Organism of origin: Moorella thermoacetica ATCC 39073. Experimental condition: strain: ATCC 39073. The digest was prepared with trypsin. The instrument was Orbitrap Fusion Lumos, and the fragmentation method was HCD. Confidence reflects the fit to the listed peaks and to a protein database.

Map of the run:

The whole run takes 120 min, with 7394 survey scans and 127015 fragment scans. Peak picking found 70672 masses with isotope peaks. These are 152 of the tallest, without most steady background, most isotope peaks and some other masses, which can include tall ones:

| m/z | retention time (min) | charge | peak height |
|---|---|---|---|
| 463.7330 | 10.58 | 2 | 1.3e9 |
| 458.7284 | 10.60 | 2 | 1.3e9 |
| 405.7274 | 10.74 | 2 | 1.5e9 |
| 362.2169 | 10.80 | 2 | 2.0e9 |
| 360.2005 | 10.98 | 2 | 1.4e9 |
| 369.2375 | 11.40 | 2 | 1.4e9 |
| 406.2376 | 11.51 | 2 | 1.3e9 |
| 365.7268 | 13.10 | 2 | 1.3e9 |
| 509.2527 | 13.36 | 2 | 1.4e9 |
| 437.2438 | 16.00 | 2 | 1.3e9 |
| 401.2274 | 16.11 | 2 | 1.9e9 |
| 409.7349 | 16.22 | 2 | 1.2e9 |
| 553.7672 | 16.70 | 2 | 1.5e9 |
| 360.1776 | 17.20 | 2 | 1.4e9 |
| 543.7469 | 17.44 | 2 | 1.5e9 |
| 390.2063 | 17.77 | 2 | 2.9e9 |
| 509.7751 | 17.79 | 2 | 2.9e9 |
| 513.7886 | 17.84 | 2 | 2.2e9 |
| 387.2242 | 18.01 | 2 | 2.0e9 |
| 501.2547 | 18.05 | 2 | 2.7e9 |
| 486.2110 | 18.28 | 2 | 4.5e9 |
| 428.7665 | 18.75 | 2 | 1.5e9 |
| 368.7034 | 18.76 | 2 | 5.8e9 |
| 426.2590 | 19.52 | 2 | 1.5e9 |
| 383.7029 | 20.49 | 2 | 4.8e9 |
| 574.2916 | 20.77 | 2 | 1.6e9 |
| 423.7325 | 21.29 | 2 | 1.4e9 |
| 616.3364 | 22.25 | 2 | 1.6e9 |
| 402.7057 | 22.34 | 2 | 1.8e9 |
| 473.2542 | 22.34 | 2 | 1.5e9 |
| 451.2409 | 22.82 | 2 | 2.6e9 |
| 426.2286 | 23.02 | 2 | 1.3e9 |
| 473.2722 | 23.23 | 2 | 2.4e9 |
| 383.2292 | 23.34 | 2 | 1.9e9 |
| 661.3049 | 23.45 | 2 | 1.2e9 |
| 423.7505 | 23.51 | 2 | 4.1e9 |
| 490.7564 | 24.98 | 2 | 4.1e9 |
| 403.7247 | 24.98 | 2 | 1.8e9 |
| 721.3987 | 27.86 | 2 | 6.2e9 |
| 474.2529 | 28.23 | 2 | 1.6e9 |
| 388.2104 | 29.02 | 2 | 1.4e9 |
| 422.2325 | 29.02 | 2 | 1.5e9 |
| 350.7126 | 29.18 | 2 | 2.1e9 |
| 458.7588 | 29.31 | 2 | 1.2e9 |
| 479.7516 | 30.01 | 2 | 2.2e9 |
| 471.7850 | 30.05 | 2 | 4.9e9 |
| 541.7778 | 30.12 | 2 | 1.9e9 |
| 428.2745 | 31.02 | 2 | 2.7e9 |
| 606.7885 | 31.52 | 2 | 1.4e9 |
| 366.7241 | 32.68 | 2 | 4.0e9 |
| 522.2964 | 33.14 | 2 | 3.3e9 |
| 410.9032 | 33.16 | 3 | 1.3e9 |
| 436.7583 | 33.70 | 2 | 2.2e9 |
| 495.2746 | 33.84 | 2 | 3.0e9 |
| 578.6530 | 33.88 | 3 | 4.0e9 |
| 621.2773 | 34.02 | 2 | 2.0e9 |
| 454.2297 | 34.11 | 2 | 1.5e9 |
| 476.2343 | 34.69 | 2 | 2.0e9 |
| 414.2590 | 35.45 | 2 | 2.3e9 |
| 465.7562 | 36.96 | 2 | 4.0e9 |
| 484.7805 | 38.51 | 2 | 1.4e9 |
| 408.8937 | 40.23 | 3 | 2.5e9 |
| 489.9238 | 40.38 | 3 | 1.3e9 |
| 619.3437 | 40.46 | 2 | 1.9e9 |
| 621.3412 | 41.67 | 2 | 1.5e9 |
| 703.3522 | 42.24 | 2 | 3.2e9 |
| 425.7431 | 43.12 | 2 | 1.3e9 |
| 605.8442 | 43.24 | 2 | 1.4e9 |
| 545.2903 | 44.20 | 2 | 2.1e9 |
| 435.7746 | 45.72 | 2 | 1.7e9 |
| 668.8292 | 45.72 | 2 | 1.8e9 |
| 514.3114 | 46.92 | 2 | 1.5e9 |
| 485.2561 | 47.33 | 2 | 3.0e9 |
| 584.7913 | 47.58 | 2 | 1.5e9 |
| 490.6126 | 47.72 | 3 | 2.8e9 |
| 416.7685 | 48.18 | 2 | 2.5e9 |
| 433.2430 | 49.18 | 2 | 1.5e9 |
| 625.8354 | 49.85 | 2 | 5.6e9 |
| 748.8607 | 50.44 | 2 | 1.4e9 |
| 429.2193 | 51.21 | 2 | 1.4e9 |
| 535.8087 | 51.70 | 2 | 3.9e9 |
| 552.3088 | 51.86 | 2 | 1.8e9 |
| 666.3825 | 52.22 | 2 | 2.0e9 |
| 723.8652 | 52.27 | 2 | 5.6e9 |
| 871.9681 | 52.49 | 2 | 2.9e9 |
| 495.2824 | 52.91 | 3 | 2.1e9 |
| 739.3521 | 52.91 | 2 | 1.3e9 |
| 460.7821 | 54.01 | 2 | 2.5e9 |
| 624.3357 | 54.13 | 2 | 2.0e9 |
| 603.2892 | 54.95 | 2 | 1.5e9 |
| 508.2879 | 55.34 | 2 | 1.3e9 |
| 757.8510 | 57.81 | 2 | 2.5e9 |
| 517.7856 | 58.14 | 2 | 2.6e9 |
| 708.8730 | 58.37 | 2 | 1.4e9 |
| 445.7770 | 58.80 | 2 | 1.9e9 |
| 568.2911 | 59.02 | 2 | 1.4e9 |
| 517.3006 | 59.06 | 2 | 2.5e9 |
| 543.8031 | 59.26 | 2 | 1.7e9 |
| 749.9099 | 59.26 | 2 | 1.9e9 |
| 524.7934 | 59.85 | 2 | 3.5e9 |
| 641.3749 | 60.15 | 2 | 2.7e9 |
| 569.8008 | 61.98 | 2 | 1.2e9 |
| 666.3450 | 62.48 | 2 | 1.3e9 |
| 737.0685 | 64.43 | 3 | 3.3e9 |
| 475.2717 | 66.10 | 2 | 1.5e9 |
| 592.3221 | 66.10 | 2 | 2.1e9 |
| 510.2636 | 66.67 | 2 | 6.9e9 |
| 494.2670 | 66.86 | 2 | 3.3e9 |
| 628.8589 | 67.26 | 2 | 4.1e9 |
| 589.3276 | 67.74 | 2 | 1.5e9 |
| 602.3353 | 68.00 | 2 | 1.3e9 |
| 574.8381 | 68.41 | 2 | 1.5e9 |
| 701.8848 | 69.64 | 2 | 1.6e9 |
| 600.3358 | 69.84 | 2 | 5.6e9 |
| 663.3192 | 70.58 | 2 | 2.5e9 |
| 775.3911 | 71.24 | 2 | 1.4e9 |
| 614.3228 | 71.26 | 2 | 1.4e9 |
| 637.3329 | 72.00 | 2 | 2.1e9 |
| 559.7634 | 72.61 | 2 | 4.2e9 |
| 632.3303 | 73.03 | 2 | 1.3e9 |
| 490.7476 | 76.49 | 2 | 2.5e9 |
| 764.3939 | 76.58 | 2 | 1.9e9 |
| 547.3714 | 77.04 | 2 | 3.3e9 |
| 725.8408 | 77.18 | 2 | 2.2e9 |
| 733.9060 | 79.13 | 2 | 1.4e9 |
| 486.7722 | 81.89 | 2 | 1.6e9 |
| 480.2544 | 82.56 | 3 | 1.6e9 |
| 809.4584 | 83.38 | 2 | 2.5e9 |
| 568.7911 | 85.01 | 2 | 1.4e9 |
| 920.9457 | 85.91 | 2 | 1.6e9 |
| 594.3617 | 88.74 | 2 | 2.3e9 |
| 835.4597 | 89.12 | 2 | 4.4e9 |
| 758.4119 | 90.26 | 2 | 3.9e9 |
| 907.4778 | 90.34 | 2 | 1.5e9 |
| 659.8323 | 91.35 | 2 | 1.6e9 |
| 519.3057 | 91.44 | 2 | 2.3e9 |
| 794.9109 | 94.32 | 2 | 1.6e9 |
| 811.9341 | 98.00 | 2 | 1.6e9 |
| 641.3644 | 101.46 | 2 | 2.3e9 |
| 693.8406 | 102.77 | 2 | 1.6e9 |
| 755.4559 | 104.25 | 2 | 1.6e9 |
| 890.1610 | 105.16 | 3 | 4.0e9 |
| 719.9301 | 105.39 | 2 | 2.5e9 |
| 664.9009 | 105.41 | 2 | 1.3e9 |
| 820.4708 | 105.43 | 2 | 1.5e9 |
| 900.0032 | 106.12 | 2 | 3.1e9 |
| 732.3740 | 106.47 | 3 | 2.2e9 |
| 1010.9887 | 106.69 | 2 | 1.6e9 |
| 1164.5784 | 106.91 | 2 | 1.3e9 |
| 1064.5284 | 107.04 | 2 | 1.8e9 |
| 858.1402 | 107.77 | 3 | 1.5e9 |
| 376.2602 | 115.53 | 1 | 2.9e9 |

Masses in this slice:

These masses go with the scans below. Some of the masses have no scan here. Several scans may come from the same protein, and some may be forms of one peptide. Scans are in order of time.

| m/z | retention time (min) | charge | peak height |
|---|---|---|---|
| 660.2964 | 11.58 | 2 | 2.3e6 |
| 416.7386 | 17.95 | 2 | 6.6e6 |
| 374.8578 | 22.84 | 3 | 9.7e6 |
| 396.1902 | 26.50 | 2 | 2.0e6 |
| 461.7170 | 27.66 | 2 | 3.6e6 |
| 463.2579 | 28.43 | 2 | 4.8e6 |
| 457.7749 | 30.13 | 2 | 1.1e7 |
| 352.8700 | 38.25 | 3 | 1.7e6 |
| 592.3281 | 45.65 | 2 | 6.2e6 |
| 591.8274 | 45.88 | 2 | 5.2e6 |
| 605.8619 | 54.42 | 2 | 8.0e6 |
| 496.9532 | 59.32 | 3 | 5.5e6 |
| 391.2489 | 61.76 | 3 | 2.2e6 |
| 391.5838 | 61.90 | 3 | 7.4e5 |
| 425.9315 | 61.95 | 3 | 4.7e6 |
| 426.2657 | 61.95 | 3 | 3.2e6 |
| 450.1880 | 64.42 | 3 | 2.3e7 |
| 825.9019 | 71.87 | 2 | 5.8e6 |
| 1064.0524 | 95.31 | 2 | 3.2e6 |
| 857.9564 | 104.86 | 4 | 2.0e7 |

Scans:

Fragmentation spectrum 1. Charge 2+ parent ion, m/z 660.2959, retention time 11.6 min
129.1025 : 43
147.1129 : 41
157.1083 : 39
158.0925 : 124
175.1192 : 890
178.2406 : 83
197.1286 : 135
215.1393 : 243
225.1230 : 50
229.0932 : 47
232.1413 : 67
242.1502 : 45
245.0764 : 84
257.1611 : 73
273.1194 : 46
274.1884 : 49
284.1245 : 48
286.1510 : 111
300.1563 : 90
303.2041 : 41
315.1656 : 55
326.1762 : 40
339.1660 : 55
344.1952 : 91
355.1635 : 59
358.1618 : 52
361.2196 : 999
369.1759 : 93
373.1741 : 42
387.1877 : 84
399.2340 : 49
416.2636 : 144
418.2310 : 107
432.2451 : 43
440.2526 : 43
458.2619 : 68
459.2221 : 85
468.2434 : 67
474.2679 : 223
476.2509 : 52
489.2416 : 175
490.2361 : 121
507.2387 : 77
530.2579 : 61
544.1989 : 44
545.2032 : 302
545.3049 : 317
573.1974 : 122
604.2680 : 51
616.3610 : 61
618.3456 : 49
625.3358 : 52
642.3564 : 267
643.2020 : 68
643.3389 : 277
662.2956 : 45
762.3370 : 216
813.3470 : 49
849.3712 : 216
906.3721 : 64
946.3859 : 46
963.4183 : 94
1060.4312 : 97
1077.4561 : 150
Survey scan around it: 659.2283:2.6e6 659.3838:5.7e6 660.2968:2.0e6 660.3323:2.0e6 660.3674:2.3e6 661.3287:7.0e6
What each peak is: 175.1192 is y1 +R, 489.2416 is y4 +ANE, 604.2680 is y5 +D, 762.3370 is y7 +TG, 849.3712 is y8 +S, 963.4183 is y9 +N, 1077.4561 is y10 +N, 157.1083 is y1-H2O, 158.0925 is y1-NH3, 286.1510 is y2-H2O, 946.3859 is y9-NH3, 1060.4312 is y10-NH3, 225.1230 is b2-H2O, 339.1660 is b3-H2O, 215.1393 is a2
Putative peptide: EINNSTGDANER, almost certain, 99%
Source protein: Metal dependent phosphohydrolase (Moth_0594, Q2RKW5)

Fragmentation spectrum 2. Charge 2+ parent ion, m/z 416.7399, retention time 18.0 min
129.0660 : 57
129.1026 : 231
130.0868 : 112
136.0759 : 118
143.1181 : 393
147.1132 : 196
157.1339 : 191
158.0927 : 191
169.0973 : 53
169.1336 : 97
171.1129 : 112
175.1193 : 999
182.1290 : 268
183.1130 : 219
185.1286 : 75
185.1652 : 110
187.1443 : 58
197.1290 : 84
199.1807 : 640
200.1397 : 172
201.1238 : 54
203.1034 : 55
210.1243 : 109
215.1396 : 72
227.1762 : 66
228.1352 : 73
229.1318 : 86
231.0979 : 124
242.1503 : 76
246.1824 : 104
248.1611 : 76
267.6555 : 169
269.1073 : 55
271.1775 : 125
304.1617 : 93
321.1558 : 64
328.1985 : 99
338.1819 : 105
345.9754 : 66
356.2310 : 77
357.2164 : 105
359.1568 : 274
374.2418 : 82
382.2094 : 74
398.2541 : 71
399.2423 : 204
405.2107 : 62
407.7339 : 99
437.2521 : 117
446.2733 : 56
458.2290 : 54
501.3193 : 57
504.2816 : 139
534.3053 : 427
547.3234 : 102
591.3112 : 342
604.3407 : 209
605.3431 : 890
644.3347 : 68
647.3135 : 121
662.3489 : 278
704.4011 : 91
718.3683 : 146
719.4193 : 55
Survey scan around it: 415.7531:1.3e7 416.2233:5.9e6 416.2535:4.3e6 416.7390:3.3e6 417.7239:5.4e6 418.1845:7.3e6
What each peak is: 175.1193 is y1 +R, 338.1819 is y2 +Y, 437.2521 is y3 +V, 534.3053 is y4 +P, 267.6555 is y4++, 605.3431 is y5 +A, 228.1352 is b2 +QV, 158.0927 is y1-NH3, 321.1558 is y2-NH3, 210.1243 is b2-H2O, 200.1397 is a2, 271.1775 is a3, 407.7339 is precursor-H2O++, 136.0759 is imm. Y
Putative peptide: QVAPVYR, almost certain, 99%
Source protein: Metal dependent phosphohydrolase (Moth_0594, Q2RKW5)
Looks chimeric with: GAISVTER [z=2] - 129.0660 is b2, 242.1503 is b3, 304.1617 is y2, 405.2107 is y3, 504.2816 is y4, 591.3112 is y5

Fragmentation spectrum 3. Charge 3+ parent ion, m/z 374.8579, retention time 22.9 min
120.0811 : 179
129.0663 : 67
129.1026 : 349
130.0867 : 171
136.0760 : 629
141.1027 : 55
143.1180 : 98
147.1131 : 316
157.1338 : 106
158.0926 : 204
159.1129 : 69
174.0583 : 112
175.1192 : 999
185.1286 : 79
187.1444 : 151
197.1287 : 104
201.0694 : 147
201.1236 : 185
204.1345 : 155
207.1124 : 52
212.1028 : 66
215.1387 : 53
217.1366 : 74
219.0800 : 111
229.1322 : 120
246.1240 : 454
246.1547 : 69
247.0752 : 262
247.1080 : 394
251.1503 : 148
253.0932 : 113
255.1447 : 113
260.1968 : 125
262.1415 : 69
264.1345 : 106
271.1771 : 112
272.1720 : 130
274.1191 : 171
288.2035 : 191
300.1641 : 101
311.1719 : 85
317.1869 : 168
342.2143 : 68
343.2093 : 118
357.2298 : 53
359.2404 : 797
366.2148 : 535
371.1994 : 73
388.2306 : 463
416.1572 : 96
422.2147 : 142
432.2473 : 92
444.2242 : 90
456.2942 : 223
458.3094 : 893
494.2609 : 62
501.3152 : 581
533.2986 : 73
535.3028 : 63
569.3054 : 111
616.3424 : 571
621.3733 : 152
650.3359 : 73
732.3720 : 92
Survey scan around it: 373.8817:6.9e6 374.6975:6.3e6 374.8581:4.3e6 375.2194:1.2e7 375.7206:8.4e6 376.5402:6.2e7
What each peak is: 147.1131 is y1 +K, 204.1345 is y2 +G, 159.1129 is y3++ +I, 432.2473 is y4 +D, 569.3054 is y5 +H, 732.3720 is y6 +Y, 130.0867 is y1-NH3, 129.1026 is a2, 136.0760 is imm. Y
Putative peptide: VGAYYHDIGK, almost certain, 99%
Source protein: Metal dependent phosphohydrolase (Moth_0594, Q2RKW5)
Looks chimeric with: LHGNIELAPR [z=3] - 175.1192 is y1, 251.1503 is b2, 272.1720 is y2, 343.2093 is y3, 422.2147 is b4, 456.2942 is y4, 535.3028 is b5

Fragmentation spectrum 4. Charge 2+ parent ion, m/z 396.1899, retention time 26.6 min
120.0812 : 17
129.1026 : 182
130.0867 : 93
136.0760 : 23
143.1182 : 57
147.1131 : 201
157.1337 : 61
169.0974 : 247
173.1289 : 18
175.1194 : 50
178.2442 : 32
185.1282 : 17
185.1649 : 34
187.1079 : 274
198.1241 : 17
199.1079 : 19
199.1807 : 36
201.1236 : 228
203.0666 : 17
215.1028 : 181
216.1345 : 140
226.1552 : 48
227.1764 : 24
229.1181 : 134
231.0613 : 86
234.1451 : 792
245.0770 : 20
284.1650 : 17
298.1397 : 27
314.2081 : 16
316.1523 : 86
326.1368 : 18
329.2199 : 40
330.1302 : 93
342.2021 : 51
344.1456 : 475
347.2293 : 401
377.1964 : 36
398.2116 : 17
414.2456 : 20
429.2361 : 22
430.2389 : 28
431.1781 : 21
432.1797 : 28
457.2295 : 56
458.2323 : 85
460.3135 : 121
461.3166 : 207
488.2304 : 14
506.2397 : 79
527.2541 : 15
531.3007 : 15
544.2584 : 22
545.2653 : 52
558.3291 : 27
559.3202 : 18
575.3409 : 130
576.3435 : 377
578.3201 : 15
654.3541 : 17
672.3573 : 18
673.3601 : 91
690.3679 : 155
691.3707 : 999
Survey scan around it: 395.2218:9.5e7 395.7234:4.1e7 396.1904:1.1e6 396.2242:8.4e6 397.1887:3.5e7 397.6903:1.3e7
What each peak is: 175.1194 is y1 +R, 377.1964 is y3 +MA, 506.2397 is y4 +E, 488.2304 is y4-H2O
Putative peptide: DGLEMAR, highly likely, 90%
Source protein: Metal dependent phosphohydrolase (Moth_0594, Q2RKW5)
Looks chimeric with: VDDILSK [z=2] - 147.1131 is y1, 215.1028 is b2, 234.1451 is y2, 330.1302 is b3, 347.2293 is y3, 460.3135 is y4, 575.3409 is y5, 690.3679 is y6

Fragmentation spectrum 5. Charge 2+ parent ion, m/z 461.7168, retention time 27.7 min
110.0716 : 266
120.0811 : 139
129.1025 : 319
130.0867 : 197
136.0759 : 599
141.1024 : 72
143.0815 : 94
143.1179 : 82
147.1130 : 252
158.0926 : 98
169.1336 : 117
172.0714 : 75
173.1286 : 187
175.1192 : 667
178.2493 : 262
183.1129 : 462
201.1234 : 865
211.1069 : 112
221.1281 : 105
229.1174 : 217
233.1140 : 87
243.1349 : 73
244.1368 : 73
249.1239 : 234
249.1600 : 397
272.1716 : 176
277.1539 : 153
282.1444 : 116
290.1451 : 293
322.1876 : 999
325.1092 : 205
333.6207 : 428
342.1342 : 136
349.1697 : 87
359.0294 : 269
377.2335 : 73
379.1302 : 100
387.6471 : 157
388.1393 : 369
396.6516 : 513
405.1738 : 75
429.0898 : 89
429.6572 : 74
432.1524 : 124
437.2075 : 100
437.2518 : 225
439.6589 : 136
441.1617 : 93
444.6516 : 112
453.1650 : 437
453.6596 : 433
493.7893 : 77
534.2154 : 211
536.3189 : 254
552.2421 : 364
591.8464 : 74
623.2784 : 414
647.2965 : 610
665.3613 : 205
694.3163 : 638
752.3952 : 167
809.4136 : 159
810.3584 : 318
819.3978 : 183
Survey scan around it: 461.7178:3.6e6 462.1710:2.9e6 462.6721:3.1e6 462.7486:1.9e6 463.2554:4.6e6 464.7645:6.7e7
What each peak is: 175.1192 is y1 +R, 322.1876 is y2 +F, 552.2421 is y4 +DD, 623.2784 is y5 +A, 694.3163 is y6 +A, 229.1174 is b2 +EV, 158.0926 is y1-NH3, 211.1069 is b2-H2O, 282.1444 is b3-H2O, 201.1234 is a2, 120.0811 is imm. F
Putative peptide: EVAADDFR, almost certain, 98%
Source protein: Metal dependent phosphohydrolase (Moth_0594, Q2RKW5)

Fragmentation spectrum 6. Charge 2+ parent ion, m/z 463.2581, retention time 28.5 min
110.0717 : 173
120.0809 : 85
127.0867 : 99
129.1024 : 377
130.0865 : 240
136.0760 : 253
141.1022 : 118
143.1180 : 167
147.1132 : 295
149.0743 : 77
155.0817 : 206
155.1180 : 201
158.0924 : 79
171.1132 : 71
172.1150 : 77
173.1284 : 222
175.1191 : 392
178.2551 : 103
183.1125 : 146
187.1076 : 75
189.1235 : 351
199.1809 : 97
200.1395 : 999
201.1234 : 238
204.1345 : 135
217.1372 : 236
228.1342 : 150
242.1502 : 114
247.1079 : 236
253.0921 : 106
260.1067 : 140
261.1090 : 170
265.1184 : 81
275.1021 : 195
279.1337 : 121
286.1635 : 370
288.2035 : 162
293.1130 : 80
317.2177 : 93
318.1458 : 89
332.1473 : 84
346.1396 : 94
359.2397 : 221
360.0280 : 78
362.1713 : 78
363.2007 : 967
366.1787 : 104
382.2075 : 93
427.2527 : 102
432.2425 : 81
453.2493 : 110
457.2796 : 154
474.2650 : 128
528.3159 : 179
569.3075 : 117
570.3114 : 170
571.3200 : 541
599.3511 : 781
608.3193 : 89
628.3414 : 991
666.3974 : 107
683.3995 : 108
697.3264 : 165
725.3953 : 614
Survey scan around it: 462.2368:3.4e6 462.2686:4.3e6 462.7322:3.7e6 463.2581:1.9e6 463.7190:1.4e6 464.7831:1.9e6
What each peak is: 175.1191 is y1 +R, 359.2397 is y3 +LA, 474.2650 is y4 +D, 571.3200 is y5 +P, 286.1635 is y5++, 628.3414 is y6 +G, 725.3953 is y7 +P, 363.2007 is y7++, 201.1234 is b2 +LS, 158.0924 is y1-NH3, 183.1125 is b2-H2O, 173.1284 is a2
Putative peptide: LSPGPDLAR, almost certain, 99%
Source protein: Putative transcriptional regulator (Moth_0373, Q2RLI2)
Looks chimeric with: AGLLHDIGK [z=2] - 147.1132 is y1, 204.1345 is y2, 242.1502 is b3, 317.2177 is y3, 432.2425 is y4, 569.3075 is y5

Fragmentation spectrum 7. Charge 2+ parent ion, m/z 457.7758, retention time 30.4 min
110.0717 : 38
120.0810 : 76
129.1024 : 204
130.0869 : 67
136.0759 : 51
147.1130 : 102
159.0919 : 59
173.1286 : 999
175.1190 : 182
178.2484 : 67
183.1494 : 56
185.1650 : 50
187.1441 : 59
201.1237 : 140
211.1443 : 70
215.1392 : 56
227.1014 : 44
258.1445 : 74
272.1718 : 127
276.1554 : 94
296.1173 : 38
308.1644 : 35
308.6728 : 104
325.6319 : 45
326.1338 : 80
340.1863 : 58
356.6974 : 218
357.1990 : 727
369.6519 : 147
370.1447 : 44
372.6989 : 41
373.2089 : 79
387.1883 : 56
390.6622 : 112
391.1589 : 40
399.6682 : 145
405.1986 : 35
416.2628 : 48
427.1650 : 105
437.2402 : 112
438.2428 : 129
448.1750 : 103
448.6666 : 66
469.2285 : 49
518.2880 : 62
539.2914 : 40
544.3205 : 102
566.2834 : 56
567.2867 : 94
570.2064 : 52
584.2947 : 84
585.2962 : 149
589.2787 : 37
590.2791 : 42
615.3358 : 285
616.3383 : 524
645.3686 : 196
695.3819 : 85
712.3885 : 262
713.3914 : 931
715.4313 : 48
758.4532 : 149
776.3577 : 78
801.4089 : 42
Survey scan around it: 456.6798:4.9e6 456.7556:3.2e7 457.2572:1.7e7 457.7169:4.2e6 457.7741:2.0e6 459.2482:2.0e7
What each peak is: 175.1190 is y1 +R, 416.2628 is y3 +QL, 544.3205 is y4 +Q, 645.3686 is y5 +T, 758.4532 is y6 +L, 129.1024 is a2
Putative peptide: GVLTQQLR, highly likely, 90%
Source protein: Putative transcriptional regulator (Moth_0373, Q2RLI2)

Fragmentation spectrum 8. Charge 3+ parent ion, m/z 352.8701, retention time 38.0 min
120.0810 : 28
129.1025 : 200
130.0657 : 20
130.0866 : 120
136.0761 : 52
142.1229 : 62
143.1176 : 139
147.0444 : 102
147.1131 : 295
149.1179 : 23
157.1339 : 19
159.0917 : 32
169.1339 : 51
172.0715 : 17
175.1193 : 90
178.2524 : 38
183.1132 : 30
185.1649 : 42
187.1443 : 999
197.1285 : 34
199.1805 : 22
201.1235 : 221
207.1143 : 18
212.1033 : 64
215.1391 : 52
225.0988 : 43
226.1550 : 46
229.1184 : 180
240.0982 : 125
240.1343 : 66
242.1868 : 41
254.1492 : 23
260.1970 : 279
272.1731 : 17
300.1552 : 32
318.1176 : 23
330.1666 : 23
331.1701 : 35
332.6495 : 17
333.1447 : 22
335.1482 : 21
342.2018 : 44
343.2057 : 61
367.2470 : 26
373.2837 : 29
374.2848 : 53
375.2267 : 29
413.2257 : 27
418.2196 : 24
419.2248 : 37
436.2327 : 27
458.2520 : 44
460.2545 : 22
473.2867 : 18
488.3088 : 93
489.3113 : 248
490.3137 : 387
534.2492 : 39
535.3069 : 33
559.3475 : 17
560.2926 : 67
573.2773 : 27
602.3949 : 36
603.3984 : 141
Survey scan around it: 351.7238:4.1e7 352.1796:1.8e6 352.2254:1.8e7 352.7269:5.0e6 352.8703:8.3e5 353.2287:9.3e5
What each peak is: 175.1193 is y1 +R, 413.2257 is y3 +HT, 207.1143 is y3++, 560.2926 is y4 +F, 185.1649 is a2, 120.0810 is imm. F
Putative peptide: VLNGIFHTR, highly likely, 90%
Source protein: Metal dependent phosphohydrolase (Moth_0594, Q2RKW5)

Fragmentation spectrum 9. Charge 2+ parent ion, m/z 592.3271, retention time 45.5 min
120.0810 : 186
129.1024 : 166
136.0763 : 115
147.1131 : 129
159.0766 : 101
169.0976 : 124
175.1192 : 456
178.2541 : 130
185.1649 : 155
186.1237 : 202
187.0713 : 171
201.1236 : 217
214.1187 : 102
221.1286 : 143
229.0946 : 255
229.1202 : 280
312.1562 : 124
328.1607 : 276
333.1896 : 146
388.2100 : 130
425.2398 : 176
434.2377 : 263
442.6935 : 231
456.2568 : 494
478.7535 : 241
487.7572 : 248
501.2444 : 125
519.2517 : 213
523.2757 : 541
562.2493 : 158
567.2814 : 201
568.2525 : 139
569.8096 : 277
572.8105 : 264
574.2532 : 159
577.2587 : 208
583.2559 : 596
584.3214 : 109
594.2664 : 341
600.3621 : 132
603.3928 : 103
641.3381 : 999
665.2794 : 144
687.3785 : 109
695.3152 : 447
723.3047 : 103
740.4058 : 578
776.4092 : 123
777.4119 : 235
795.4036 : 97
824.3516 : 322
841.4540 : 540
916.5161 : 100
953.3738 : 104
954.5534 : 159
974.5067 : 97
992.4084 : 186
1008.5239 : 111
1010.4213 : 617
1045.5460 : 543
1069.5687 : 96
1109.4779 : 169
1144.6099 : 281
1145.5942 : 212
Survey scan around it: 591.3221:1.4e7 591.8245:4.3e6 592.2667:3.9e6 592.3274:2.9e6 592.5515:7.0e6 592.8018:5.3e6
What each peak is: 175.1192 is y1 +R, 456.2568 is y4 +PSP, 584.3214 is y5 +Q, 641.3381 is y6 +G, 740.4058 is y7 +V, 841.4540 is y8 +T, 1069.5687 is y10 +DL, 229.1202 is b2 +LD, 567.2814 is y5-NH3, 425.2398 is b4-H2O, 201.1236 is a2
Putative peptide: LDLTVGQPSPR selected as M+1, almost certain, 99%
Source protein: Metal dependent phosphohydrolase (Moth_0594, Q2RKW5)

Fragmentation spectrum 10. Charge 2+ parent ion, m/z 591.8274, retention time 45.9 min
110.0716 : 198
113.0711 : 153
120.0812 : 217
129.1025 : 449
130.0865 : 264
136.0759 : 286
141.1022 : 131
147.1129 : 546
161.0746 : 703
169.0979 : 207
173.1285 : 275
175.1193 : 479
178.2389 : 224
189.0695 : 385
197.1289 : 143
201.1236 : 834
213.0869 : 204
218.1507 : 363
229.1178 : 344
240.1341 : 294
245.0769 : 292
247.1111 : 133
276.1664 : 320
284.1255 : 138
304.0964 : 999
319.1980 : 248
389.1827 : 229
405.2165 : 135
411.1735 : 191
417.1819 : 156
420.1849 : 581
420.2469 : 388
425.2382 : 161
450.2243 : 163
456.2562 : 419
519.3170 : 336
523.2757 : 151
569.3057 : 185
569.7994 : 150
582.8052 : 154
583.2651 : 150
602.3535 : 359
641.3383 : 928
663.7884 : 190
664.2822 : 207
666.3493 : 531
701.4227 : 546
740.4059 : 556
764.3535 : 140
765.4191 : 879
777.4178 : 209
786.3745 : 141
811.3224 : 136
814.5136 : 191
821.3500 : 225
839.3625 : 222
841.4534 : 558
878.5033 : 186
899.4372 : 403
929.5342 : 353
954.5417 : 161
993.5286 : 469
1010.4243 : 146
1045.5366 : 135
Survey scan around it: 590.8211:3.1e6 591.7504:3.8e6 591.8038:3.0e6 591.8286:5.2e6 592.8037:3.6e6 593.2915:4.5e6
What each peak is: 175.1193 is y1 +R, 456.2562 is y4 +PSP, 641.3383 is y6 +GQ, 740.4059 is y7 +V, 841.4534 is y8 +T, 954.5417 is y9 +L, 229.1178 is b2 +LD, 425.2382 is b4-H2O, 201.1236 is a2
Putative peptide: LDLTVGQPSPR, almost certain, 99%
Source protein: Metal dependent phosphohydrolase (Moth_0594, Q2RKW5)
Looks chimeric with: GMDIVM(ox)VTTAK [z=2] - 147.1129 is y1, 189.0695 is b2, 218.1507 is y2, 304.0964 is b3, 319.1980 is y3, 417.1819 is b4, 420.2469 is y4, 519.3170 is y5, 666.3493 is y6, 765.4191 is y7, 878.5033 is y8, 993.5286 is y9

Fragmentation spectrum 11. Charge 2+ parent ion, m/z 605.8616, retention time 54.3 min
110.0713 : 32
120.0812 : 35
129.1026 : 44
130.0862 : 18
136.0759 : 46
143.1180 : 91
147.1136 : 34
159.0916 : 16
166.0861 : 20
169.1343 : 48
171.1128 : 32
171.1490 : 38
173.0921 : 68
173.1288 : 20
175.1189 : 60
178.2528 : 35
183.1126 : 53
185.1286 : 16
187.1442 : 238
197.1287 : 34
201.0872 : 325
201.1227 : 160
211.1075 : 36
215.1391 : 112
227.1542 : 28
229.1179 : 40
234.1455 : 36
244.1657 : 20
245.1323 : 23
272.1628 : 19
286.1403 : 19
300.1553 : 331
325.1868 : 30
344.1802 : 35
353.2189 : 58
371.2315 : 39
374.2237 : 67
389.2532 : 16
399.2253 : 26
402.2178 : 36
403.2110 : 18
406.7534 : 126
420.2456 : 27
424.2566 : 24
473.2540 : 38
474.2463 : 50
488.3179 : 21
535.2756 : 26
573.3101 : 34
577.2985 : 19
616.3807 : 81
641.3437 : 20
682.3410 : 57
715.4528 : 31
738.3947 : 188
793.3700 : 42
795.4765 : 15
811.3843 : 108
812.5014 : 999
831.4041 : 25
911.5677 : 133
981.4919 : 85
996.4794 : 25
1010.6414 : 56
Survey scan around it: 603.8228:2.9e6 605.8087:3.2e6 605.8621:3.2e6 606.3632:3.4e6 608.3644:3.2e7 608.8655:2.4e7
What each peak is: 175.1189 is y1 +R, 389.2532 is y3 +TI, 488.3179 is y4 +V, 616.3807 is y5 +Q, 715.4528 is y6 +V, 812.5014 is y7 +P, 406.7534 is y7++, 911.5677 is y8 +V, 1010.6414 is y9 +V, 201.0872 is b2 +AE, 300.1553 is b3 +V, 399.2253 is b4 +V, 795.4765 is y7-NH3, 173.0921 is a2, 272.1628 is a3, 371.2315 is a4, 169.1343 is internal VP-CO, 173.1288 is internal VT-CO, 183.1126 is internal VT-H2O, 187.1442 is internal TI-CO, 197.1287 is internal VP, 201.1227 is internal VT, 211.1075 is internal EV-H2O, 215.1391 is internal TI, 229.1179 is internal EV, 325.1868 is internal PVQ, 424.2566 is internal VPVQ
Putative peptide: AEVVPVQVTIR, almost certain, 99%
Source protein: Metal dependent phosphohydrolase (Moth_0594, Q2RKW5)

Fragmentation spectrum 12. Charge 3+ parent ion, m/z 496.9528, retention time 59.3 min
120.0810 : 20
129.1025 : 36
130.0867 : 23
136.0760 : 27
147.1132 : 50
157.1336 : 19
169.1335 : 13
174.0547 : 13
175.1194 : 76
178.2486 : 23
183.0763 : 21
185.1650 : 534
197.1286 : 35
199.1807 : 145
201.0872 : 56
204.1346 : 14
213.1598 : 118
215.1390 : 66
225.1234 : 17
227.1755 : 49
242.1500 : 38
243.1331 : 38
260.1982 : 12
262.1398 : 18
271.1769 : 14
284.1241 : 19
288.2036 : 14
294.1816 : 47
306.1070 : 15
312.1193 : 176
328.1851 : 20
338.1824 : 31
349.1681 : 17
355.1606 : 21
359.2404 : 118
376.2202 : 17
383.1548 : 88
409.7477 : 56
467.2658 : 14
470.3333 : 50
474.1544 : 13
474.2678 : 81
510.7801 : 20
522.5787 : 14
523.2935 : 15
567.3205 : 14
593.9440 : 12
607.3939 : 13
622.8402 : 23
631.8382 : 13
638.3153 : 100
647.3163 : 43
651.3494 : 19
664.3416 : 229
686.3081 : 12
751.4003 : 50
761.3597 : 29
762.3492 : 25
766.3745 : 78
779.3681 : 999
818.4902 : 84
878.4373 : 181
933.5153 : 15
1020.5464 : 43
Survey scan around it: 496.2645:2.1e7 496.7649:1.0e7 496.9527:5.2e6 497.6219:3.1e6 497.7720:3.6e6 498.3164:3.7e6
What each peak is: 147.1132 is y1 +K, 260.1982 is y2 +L, 470.3333 is y4 +PL, 607.3939 is y5 +H, 818.4902 is y7 +PN, 409.7477 is y7++, 933.5153 is y8 +D, 467.2658 is y8++, 1020.5464 is y9 +S, 510.7801 is y9++, 567.3205 is y10++ +L, 631.8382 is y11++ +E, 227.1755 is b2 +LL, 129.1025 is y1-H2O, 130.0867 is y1-NH3, 622.8402 is y11-H2O++, 199.1807 is a2
Putative peptide: LLELSDPNHPLLK, highly likely, 90%
Source protein: Metal dependent phosphohydrolase (Moth_0594, Q2RKW5)

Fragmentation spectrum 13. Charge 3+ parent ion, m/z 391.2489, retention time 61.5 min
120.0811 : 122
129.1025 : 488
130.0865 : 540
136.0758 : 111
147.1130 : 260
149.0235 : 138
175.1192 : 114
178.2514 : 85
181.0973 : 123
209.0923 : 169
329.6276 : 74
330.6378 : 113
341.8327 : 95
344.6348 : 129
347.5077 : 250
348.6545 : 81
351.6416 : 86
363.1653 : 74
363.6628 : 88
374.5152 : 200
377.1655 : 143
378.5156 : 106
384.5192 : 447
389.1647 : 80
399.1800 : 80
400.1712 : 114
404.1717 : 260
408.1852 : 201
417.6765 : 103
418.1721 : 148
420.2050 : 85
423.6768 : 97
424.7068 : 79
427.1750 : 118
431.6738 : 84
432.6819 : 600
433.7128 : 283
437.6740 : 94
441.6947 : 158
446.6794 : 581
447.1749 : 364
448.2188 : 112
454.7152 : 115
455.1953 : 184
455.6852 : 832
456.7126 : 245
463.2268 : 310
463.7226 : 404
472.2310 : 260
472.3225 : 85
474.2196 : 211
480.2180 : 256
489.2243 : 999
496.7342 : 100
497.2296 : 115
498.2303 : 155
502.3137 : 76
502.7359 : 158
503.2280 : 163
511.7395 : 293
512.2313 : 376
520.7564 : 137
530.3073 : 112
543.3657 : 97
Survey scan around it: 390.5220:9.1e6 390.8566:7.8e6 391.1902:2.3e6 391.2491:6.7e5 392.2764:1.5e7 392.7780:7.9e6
What each peak is: 175.1192 is y1 +R, 472.3225 is y4 +ALL, 543.3657 is y5 +A, 530.3073 is b4, 502.3137 is a4, 136.0758 is imm. Y
Putative peptide: YRPLVAALLR, highly likely, 90%
Source protein: Metal dependent phosphohydrolase (Moth_0594, Q2RKW5)

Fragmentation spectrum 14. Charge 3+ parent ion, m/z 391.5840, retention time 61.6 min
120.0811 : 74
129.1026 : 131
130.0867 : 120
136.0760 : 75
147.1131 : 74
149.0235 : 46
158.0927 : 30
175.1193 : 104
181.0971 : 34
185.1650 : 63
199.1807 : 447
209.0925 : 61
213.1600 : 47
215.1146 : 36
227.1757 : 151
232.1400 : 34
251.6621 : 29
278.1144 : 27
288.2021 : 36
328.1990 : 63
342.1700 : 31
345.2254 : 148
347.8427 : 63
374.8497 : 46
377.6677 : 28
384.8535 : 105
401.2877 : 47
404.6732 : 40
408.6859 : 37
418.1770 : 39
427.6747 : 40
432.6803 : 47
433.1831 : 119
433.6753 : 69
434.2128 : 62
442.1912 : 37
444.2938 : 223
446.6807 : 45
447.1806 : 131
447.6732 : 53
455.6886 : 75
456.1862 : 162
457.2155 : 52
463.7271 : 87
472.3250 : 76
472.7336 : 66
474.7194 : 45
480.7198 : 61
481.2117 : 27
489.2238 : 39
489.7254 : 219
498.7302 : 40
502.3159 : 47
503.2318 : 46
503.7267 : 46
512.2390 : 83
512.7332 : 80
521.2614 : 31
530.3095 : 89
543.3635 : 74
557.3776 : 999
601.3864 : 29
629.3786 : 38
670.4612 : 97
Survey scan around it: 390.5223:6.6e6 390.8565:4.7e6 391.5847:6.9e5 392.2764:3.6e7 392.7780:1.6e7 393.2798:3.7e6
What each peak is: 175.1193 is y1 +R, 288.2021 is y2 +L, 401.2877 is y3 +L, 472.3250 is y4 +A, 543.3635 is y5 +A, 530.3095 is b4, 629.3786 is b5 +V, 158.0927 is y1-NH3, 502.3159 is a4, 601.3864 is a5, 136.0760 is imm. Y
Putative peptide: YRPLVAALLR selected as M+1, highly likely, 85%
Source protein: Metal dependent phosphohydrolase (Moth_0594, Q2RKW5)

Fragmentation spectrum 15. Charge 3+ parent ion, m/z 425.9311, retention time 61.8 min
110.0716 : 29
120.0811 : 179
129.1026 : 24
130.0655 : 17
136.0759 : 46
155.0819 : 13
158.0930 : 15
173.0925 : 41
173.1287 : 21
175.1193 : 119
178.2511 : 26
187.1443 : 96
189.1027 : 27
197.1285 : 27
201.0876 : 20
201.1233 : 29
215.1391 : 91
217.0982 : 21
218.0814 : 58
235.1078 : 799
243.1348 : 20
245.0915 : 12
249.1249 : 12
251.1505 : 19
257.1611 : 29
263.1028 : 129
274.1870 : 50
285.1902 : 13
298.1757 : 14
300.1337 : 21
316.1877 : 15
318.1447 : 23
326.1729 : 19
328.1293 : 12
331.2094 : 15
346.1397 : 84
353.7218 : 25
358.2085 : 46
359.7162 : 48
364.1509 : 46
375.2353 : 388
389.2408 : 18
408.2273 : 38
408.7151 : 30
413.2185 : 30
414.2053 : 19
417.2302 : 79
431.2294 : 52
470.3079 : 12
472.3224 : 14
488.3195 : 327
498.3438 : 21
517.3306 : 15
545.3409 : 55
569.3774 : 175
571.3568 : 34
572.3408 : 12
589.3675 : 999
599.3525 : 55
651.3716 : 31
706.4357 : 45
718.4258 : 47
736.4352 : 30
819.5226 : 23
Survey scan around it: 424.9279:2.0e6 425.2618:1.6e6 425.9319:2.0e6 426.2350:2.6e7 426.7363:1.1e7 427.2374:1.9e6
What each peak is: 175.1193 is y1 +R, 472.3224 is y4 +LLA, 569.3774 is y5 +P, 285.1902 is y5++, 706.4357 is y6 +H, 353.7218 is y6++, 819.5226 is y7 +L, 517.3306 is y9++ +TL, 243.1348 is b2 +LE, 158.0930 is y1-NH3, 326.1729 is b3-H2O, 215.1391 is a2, 316.1877 is a3, 110.0716 is imm. H
Putative peptide: LETLLHPLLAR, highly likely, 90%
Source protein: Metal dependent phosphohydrolase (Moth_0594, Q2RKW5)

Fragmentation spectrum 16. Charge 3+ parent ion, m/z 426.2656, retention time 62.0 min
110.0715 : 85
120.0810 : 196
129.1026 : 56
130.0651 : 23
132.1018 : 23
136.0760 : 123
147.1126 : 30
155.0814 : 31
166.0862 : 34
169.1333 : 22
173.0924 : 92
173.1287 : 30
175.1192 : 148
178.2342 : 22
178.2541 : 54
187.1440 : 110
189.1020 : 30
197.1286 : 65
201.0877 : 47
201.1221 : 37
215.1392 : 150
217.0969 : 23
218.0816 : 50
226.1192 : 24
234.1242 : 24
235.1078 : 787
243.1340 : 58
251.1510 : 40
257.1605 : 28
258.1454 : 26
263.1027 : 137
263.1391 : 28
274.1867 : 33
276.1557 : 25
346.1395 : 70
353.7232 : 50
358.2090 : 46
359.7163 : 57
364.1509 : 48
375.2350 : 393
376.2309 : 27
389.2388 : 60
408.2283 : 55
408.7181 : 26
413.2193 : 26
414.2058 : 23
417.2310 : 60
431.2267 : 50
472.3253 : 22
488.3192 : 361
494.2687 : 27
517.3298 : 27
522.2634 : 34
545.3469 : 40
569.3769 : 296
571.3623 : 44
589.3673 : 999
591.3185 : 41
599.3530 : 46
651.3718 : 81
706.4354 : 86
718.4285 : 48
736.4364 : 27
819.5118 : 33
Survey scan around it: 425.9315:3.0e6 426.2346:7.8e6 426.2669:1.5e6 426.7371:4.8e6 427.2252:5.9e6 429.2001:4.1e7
What each peak is: 175.1192 is y1 +R, 472.3253 is y4 +LLA, 569.3769 is y5 +P, 706.4354 is y6 +H, 353.7232 is y6++, 517.3298 is y9++ +TLL, 243.1340 is b2 +LE, 215.1392 is a2, 110.0715 is imm. H
Putative peptide: LETLLHPLLAR selected as M+1, highly likely, 85%
Source protein: Metal dependent phosphohydrolase (Moth_0594, Q2RKW5)

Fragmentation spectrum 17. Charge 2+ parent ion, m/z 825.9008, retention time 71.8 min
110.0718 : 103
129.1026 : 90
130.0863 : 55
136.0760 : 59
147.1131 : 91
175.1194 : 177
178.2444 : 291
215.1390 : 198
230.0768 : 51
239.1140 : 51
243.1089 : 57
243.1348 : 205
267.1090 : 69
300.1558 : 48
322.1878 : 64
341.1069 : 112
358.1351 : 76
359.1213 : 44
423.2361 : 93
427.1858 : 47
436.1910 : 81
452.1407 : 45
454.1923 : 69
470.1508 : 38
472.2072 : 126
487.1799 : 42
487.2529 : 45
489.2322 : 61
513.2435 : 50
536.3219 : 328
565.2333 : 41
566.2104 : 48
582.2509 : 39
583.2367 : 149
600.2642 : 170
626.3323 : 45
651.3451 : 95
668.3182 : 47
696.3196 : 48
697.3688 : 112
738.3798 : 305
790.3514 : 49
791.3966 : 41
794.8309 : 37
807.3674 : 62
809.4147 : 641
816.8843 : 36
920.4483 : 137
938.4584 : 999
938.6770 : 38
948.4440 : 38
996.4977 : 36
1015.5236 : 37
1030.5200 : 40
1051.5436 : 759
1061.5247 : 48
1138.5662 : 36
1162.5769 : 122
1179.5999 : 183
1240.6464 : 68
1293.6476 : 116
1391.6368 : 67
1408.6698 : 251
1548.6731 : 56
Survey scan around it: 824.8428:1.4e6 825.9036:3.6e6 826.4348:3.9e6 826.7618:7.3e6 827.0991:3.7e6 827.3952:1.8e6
What each peak is: 175.1194 is y1 +R, 322.1878 is y2 +F, 423.2361 is y3 +T, 536.3219 is y4 +L, 651.3451 is y5 +D, 738.3798 is y6 +S, 809.4147 is y7 +A, 938.4584 is y8 +E, 1051.5436 is y9 +L, 1179.5999 is y10 +Q, 1293.6476 is y11 +N, 1408.6698 is y12 +D, 243.1348 is b2 +LE, 472.2072 is b4 +DN, 600.2642 is b5 +Q, 920.4483 is y8-H2O, 1162.5769 is y10-NH3, 1391.6368 is y12-NH3, 454.1923 is b4-H2O, 582.2509 is b5-H2O, 583.2367 is b5-NH3, 696.3196 is b6-NH3, 215.1390 is a2, 230.0768 is internal DN, 243.1089 is internal NQ, 358.1351 is internal DNQ, 359.1213 is internal EDN, 487.1799 is internal EDNQ
Putative peptide: LEDNQLEASDLTFR, almost certain, 99%
Source protein: Metal dependent phosphohydrolase (Moth_0594, Q2RKW5)

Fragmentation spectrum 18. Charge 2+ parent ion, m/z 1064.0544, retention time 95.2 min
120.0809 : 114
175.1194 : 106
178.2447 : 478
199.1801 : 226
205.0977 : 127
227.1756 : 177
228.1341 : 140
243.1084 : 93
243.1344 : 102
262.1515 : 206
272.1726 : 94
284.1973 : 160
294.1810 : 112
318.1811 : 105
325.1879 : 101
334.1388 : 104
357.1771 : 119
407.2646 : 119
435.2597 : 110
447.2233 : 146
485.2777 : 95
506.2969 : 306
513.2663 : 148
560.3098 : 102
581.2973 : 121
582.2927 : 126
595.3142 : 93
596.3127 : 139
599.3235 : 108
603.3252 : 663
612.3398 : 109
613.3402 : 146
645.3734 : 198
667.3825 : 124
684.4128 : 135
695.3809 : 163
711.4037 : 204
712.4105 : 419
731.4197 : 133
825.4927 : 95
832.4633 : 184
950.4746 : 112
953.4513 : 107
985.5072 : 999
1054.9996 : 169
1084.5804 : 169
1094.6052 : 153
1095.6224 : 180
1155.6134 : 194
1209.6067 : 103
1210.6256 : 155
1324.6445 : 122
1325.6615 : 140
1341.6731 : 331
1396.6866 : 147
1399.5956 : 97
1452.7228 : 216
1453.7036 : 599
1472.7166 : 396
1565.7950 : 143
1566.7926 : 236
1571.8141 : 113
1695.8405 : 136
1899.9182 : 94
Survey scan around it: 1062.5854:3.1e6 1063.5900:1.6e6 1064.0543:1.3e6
What each peak is: 175.1194 is y1 +R, 645.3734 is y6, 985.5072 is y9 +PQD, 1084.5804 is y10 +V, 1155.6134 is y11 +A, 1341.6731 is y13 +GE, 1472.7166 is y14 +M, 1324.6445 is y13-NH3, 325.1879 is internal VPQ, 357.1771 is internal GEAV
Putative peptide: SIINQVMGEAVPQDALNTAR, highly likely, 90%
Source protein: Metal dependent phosphohydrolase (Moth_0594, Q2RKW5)

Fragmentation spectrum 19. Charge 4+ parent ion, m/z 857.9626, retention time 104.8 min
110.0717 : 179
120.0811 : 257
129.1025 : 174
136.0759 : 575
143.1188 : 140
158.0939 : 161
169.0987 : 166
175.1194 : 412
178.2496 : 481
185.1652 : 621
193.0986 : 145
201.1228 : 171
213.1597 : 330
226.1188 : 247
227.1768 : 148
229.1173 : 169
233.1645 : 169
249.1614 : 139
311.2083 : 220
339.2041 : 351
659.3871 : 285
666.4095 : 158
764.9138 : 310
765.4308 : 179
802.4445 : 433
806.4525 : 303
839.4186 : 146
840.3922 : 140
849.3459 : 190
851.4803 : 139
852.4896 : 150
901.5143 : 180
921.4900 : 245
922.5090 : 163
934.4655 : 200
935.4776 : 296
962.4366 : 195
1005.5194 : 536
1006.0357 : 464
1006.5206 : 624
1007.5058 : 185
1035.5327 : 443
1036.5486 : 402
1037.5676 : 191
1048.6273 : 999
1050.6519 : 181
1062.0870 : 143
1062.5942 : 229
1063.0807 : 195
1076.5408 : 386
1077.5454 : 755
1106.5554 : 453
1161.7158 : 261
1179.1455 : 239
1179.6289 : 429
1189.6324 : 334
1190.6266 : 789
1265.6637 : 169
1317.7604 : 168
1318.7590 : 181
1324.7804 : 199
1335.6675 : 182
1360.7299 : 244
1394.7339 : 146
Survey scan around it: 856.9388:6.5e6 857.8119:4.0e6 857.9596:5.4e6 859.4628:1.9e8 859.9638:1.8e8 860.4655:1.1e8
What each peak is: 175.1194 is y1 +R, 802.4445 is y8, 901.5143 is y9 +V, 227.1768 is b2 +LL, 851.4803 is b16++, 158.0939 is y1-NH3, 110.0717 is imm. H, 136.0759 is imm. Y
Putative peptide: LLLEAPGTYHHSILVGNLAEAAANAVGADSLLAR selected as M+1, less likely, 25% or LLLEAPGTYHHSILVGN(deam)LAEAAANAVGADSLLAR, less likely, 20% or LLLEAPGTYHHSILVGNLAEAAAN(deam)AVGADSLLAR, less likely, 10%
Source protein: Metal dependent phosphohydrolase (Moth_0594, Q2RKW5), if the peptide is right

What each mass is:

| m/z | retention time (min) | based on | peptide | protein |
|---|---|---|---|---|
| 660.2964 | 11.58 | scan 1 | EINNSTGDANER | Metal dependent phosphohydrolase (Q2RKW5) |
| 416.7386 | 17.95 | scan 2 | QVAPVYR | Metal dependent phosphohydrolase (Q2RKW5) |
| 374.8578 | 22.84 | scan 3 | VGAYYHDIGK | Metal dependent phosphohydrolase (Q2RKW5) |
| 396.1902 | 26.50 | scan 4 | DGLEMAR | Metal dependent phosphohydrolase (Q2RKW5) |
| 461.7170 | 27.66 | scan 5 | EVAADDFR | Metal dependent phosphohydrolase (Q2RKW5) |
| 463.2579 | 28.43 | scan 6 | LSPGPDLAR | Putative transcriptional regulator (Q2RLI2) |
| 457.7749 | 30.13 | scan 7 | GVLTQQLR | Putative transcriptional regulator (Q2RLI2) |
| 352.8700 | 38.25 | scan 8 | VLNGIFHTR | Metal dependent phosphohydrolase (Q2RKW5) |
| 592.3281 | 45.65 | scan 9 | LDLTVGQPSPR selected as M+1 | Metal dependent phosphohydrolase (Q2RKW5) |
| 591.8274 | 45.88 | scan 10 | LDLTVGQPSPR | Metal dependent phosphohydrolase (Q2RKW5) |
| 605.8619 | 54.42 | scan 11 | AEVVPVQVTIR | Metal dependent phosphohydrolase (Q2RKW5) |
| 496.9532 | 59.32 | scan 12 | LLELSDPNHPLLK | Metal dependent phosphohydrolase (Q2RKW5) |
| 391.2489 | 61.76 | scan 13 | YRPLVAALLR | Metal dependent phosphohydrolase (Q2RKW5) |
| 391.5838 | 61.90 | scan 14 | YRPLVAALLR selected as M+1 | Metal dependent phosphohydrolase (Q2RKW5) |
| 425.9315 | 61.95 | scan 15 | LETLLHPLLAR | Metal dependent phosphohydrolase (Q2RKW5) |
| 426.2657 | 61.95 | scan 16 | LETLLHPLLAR selected as M+1 | Metal dependent phosphohydrolase (Q2RKW5) |
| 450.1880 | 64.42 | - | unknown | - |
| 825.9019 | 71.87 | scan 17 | LEDNQLEASDLTFR | Metal dependent phosphohydrolase (Q2RKW5) |
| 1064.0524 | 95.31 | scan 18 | SIINQVMGEAVPQDALNTAR | Metal dependent phosphohydrolase (Q2RKW5) |
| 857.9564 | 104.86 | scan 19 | LLLEAPGTYHHSILVGNLAEAAANAVGADSLLAR selected as M+1 (only a guess) | Metal dependent phosphohydrolase (Q2RKW5), if the peptide is right |

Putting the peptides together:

- Scans 1, 2, 3, 4, 5, 8, 9, 10, 11, 12, 13, 14, 15, 16, 17 and 18: 13 peptides of Metal dependent phosphohydrolase (Moth_0594, Q2RKW5). These scans cover residues 6-16, 49-59, 85-91, 113-124, 162-181, 197-206, 230-240, 472-484, 520-529, 565-571, 608-615, 662-675 and 687-695 of its 722 residues. Scan 19 may belong here too.
- Scans 6 and 7: 2 peptides of Putative transcriptional regulator (Moth_0373, Q2RLI2). These scans cover residues 52-59 and 110-118 of its 123 residues.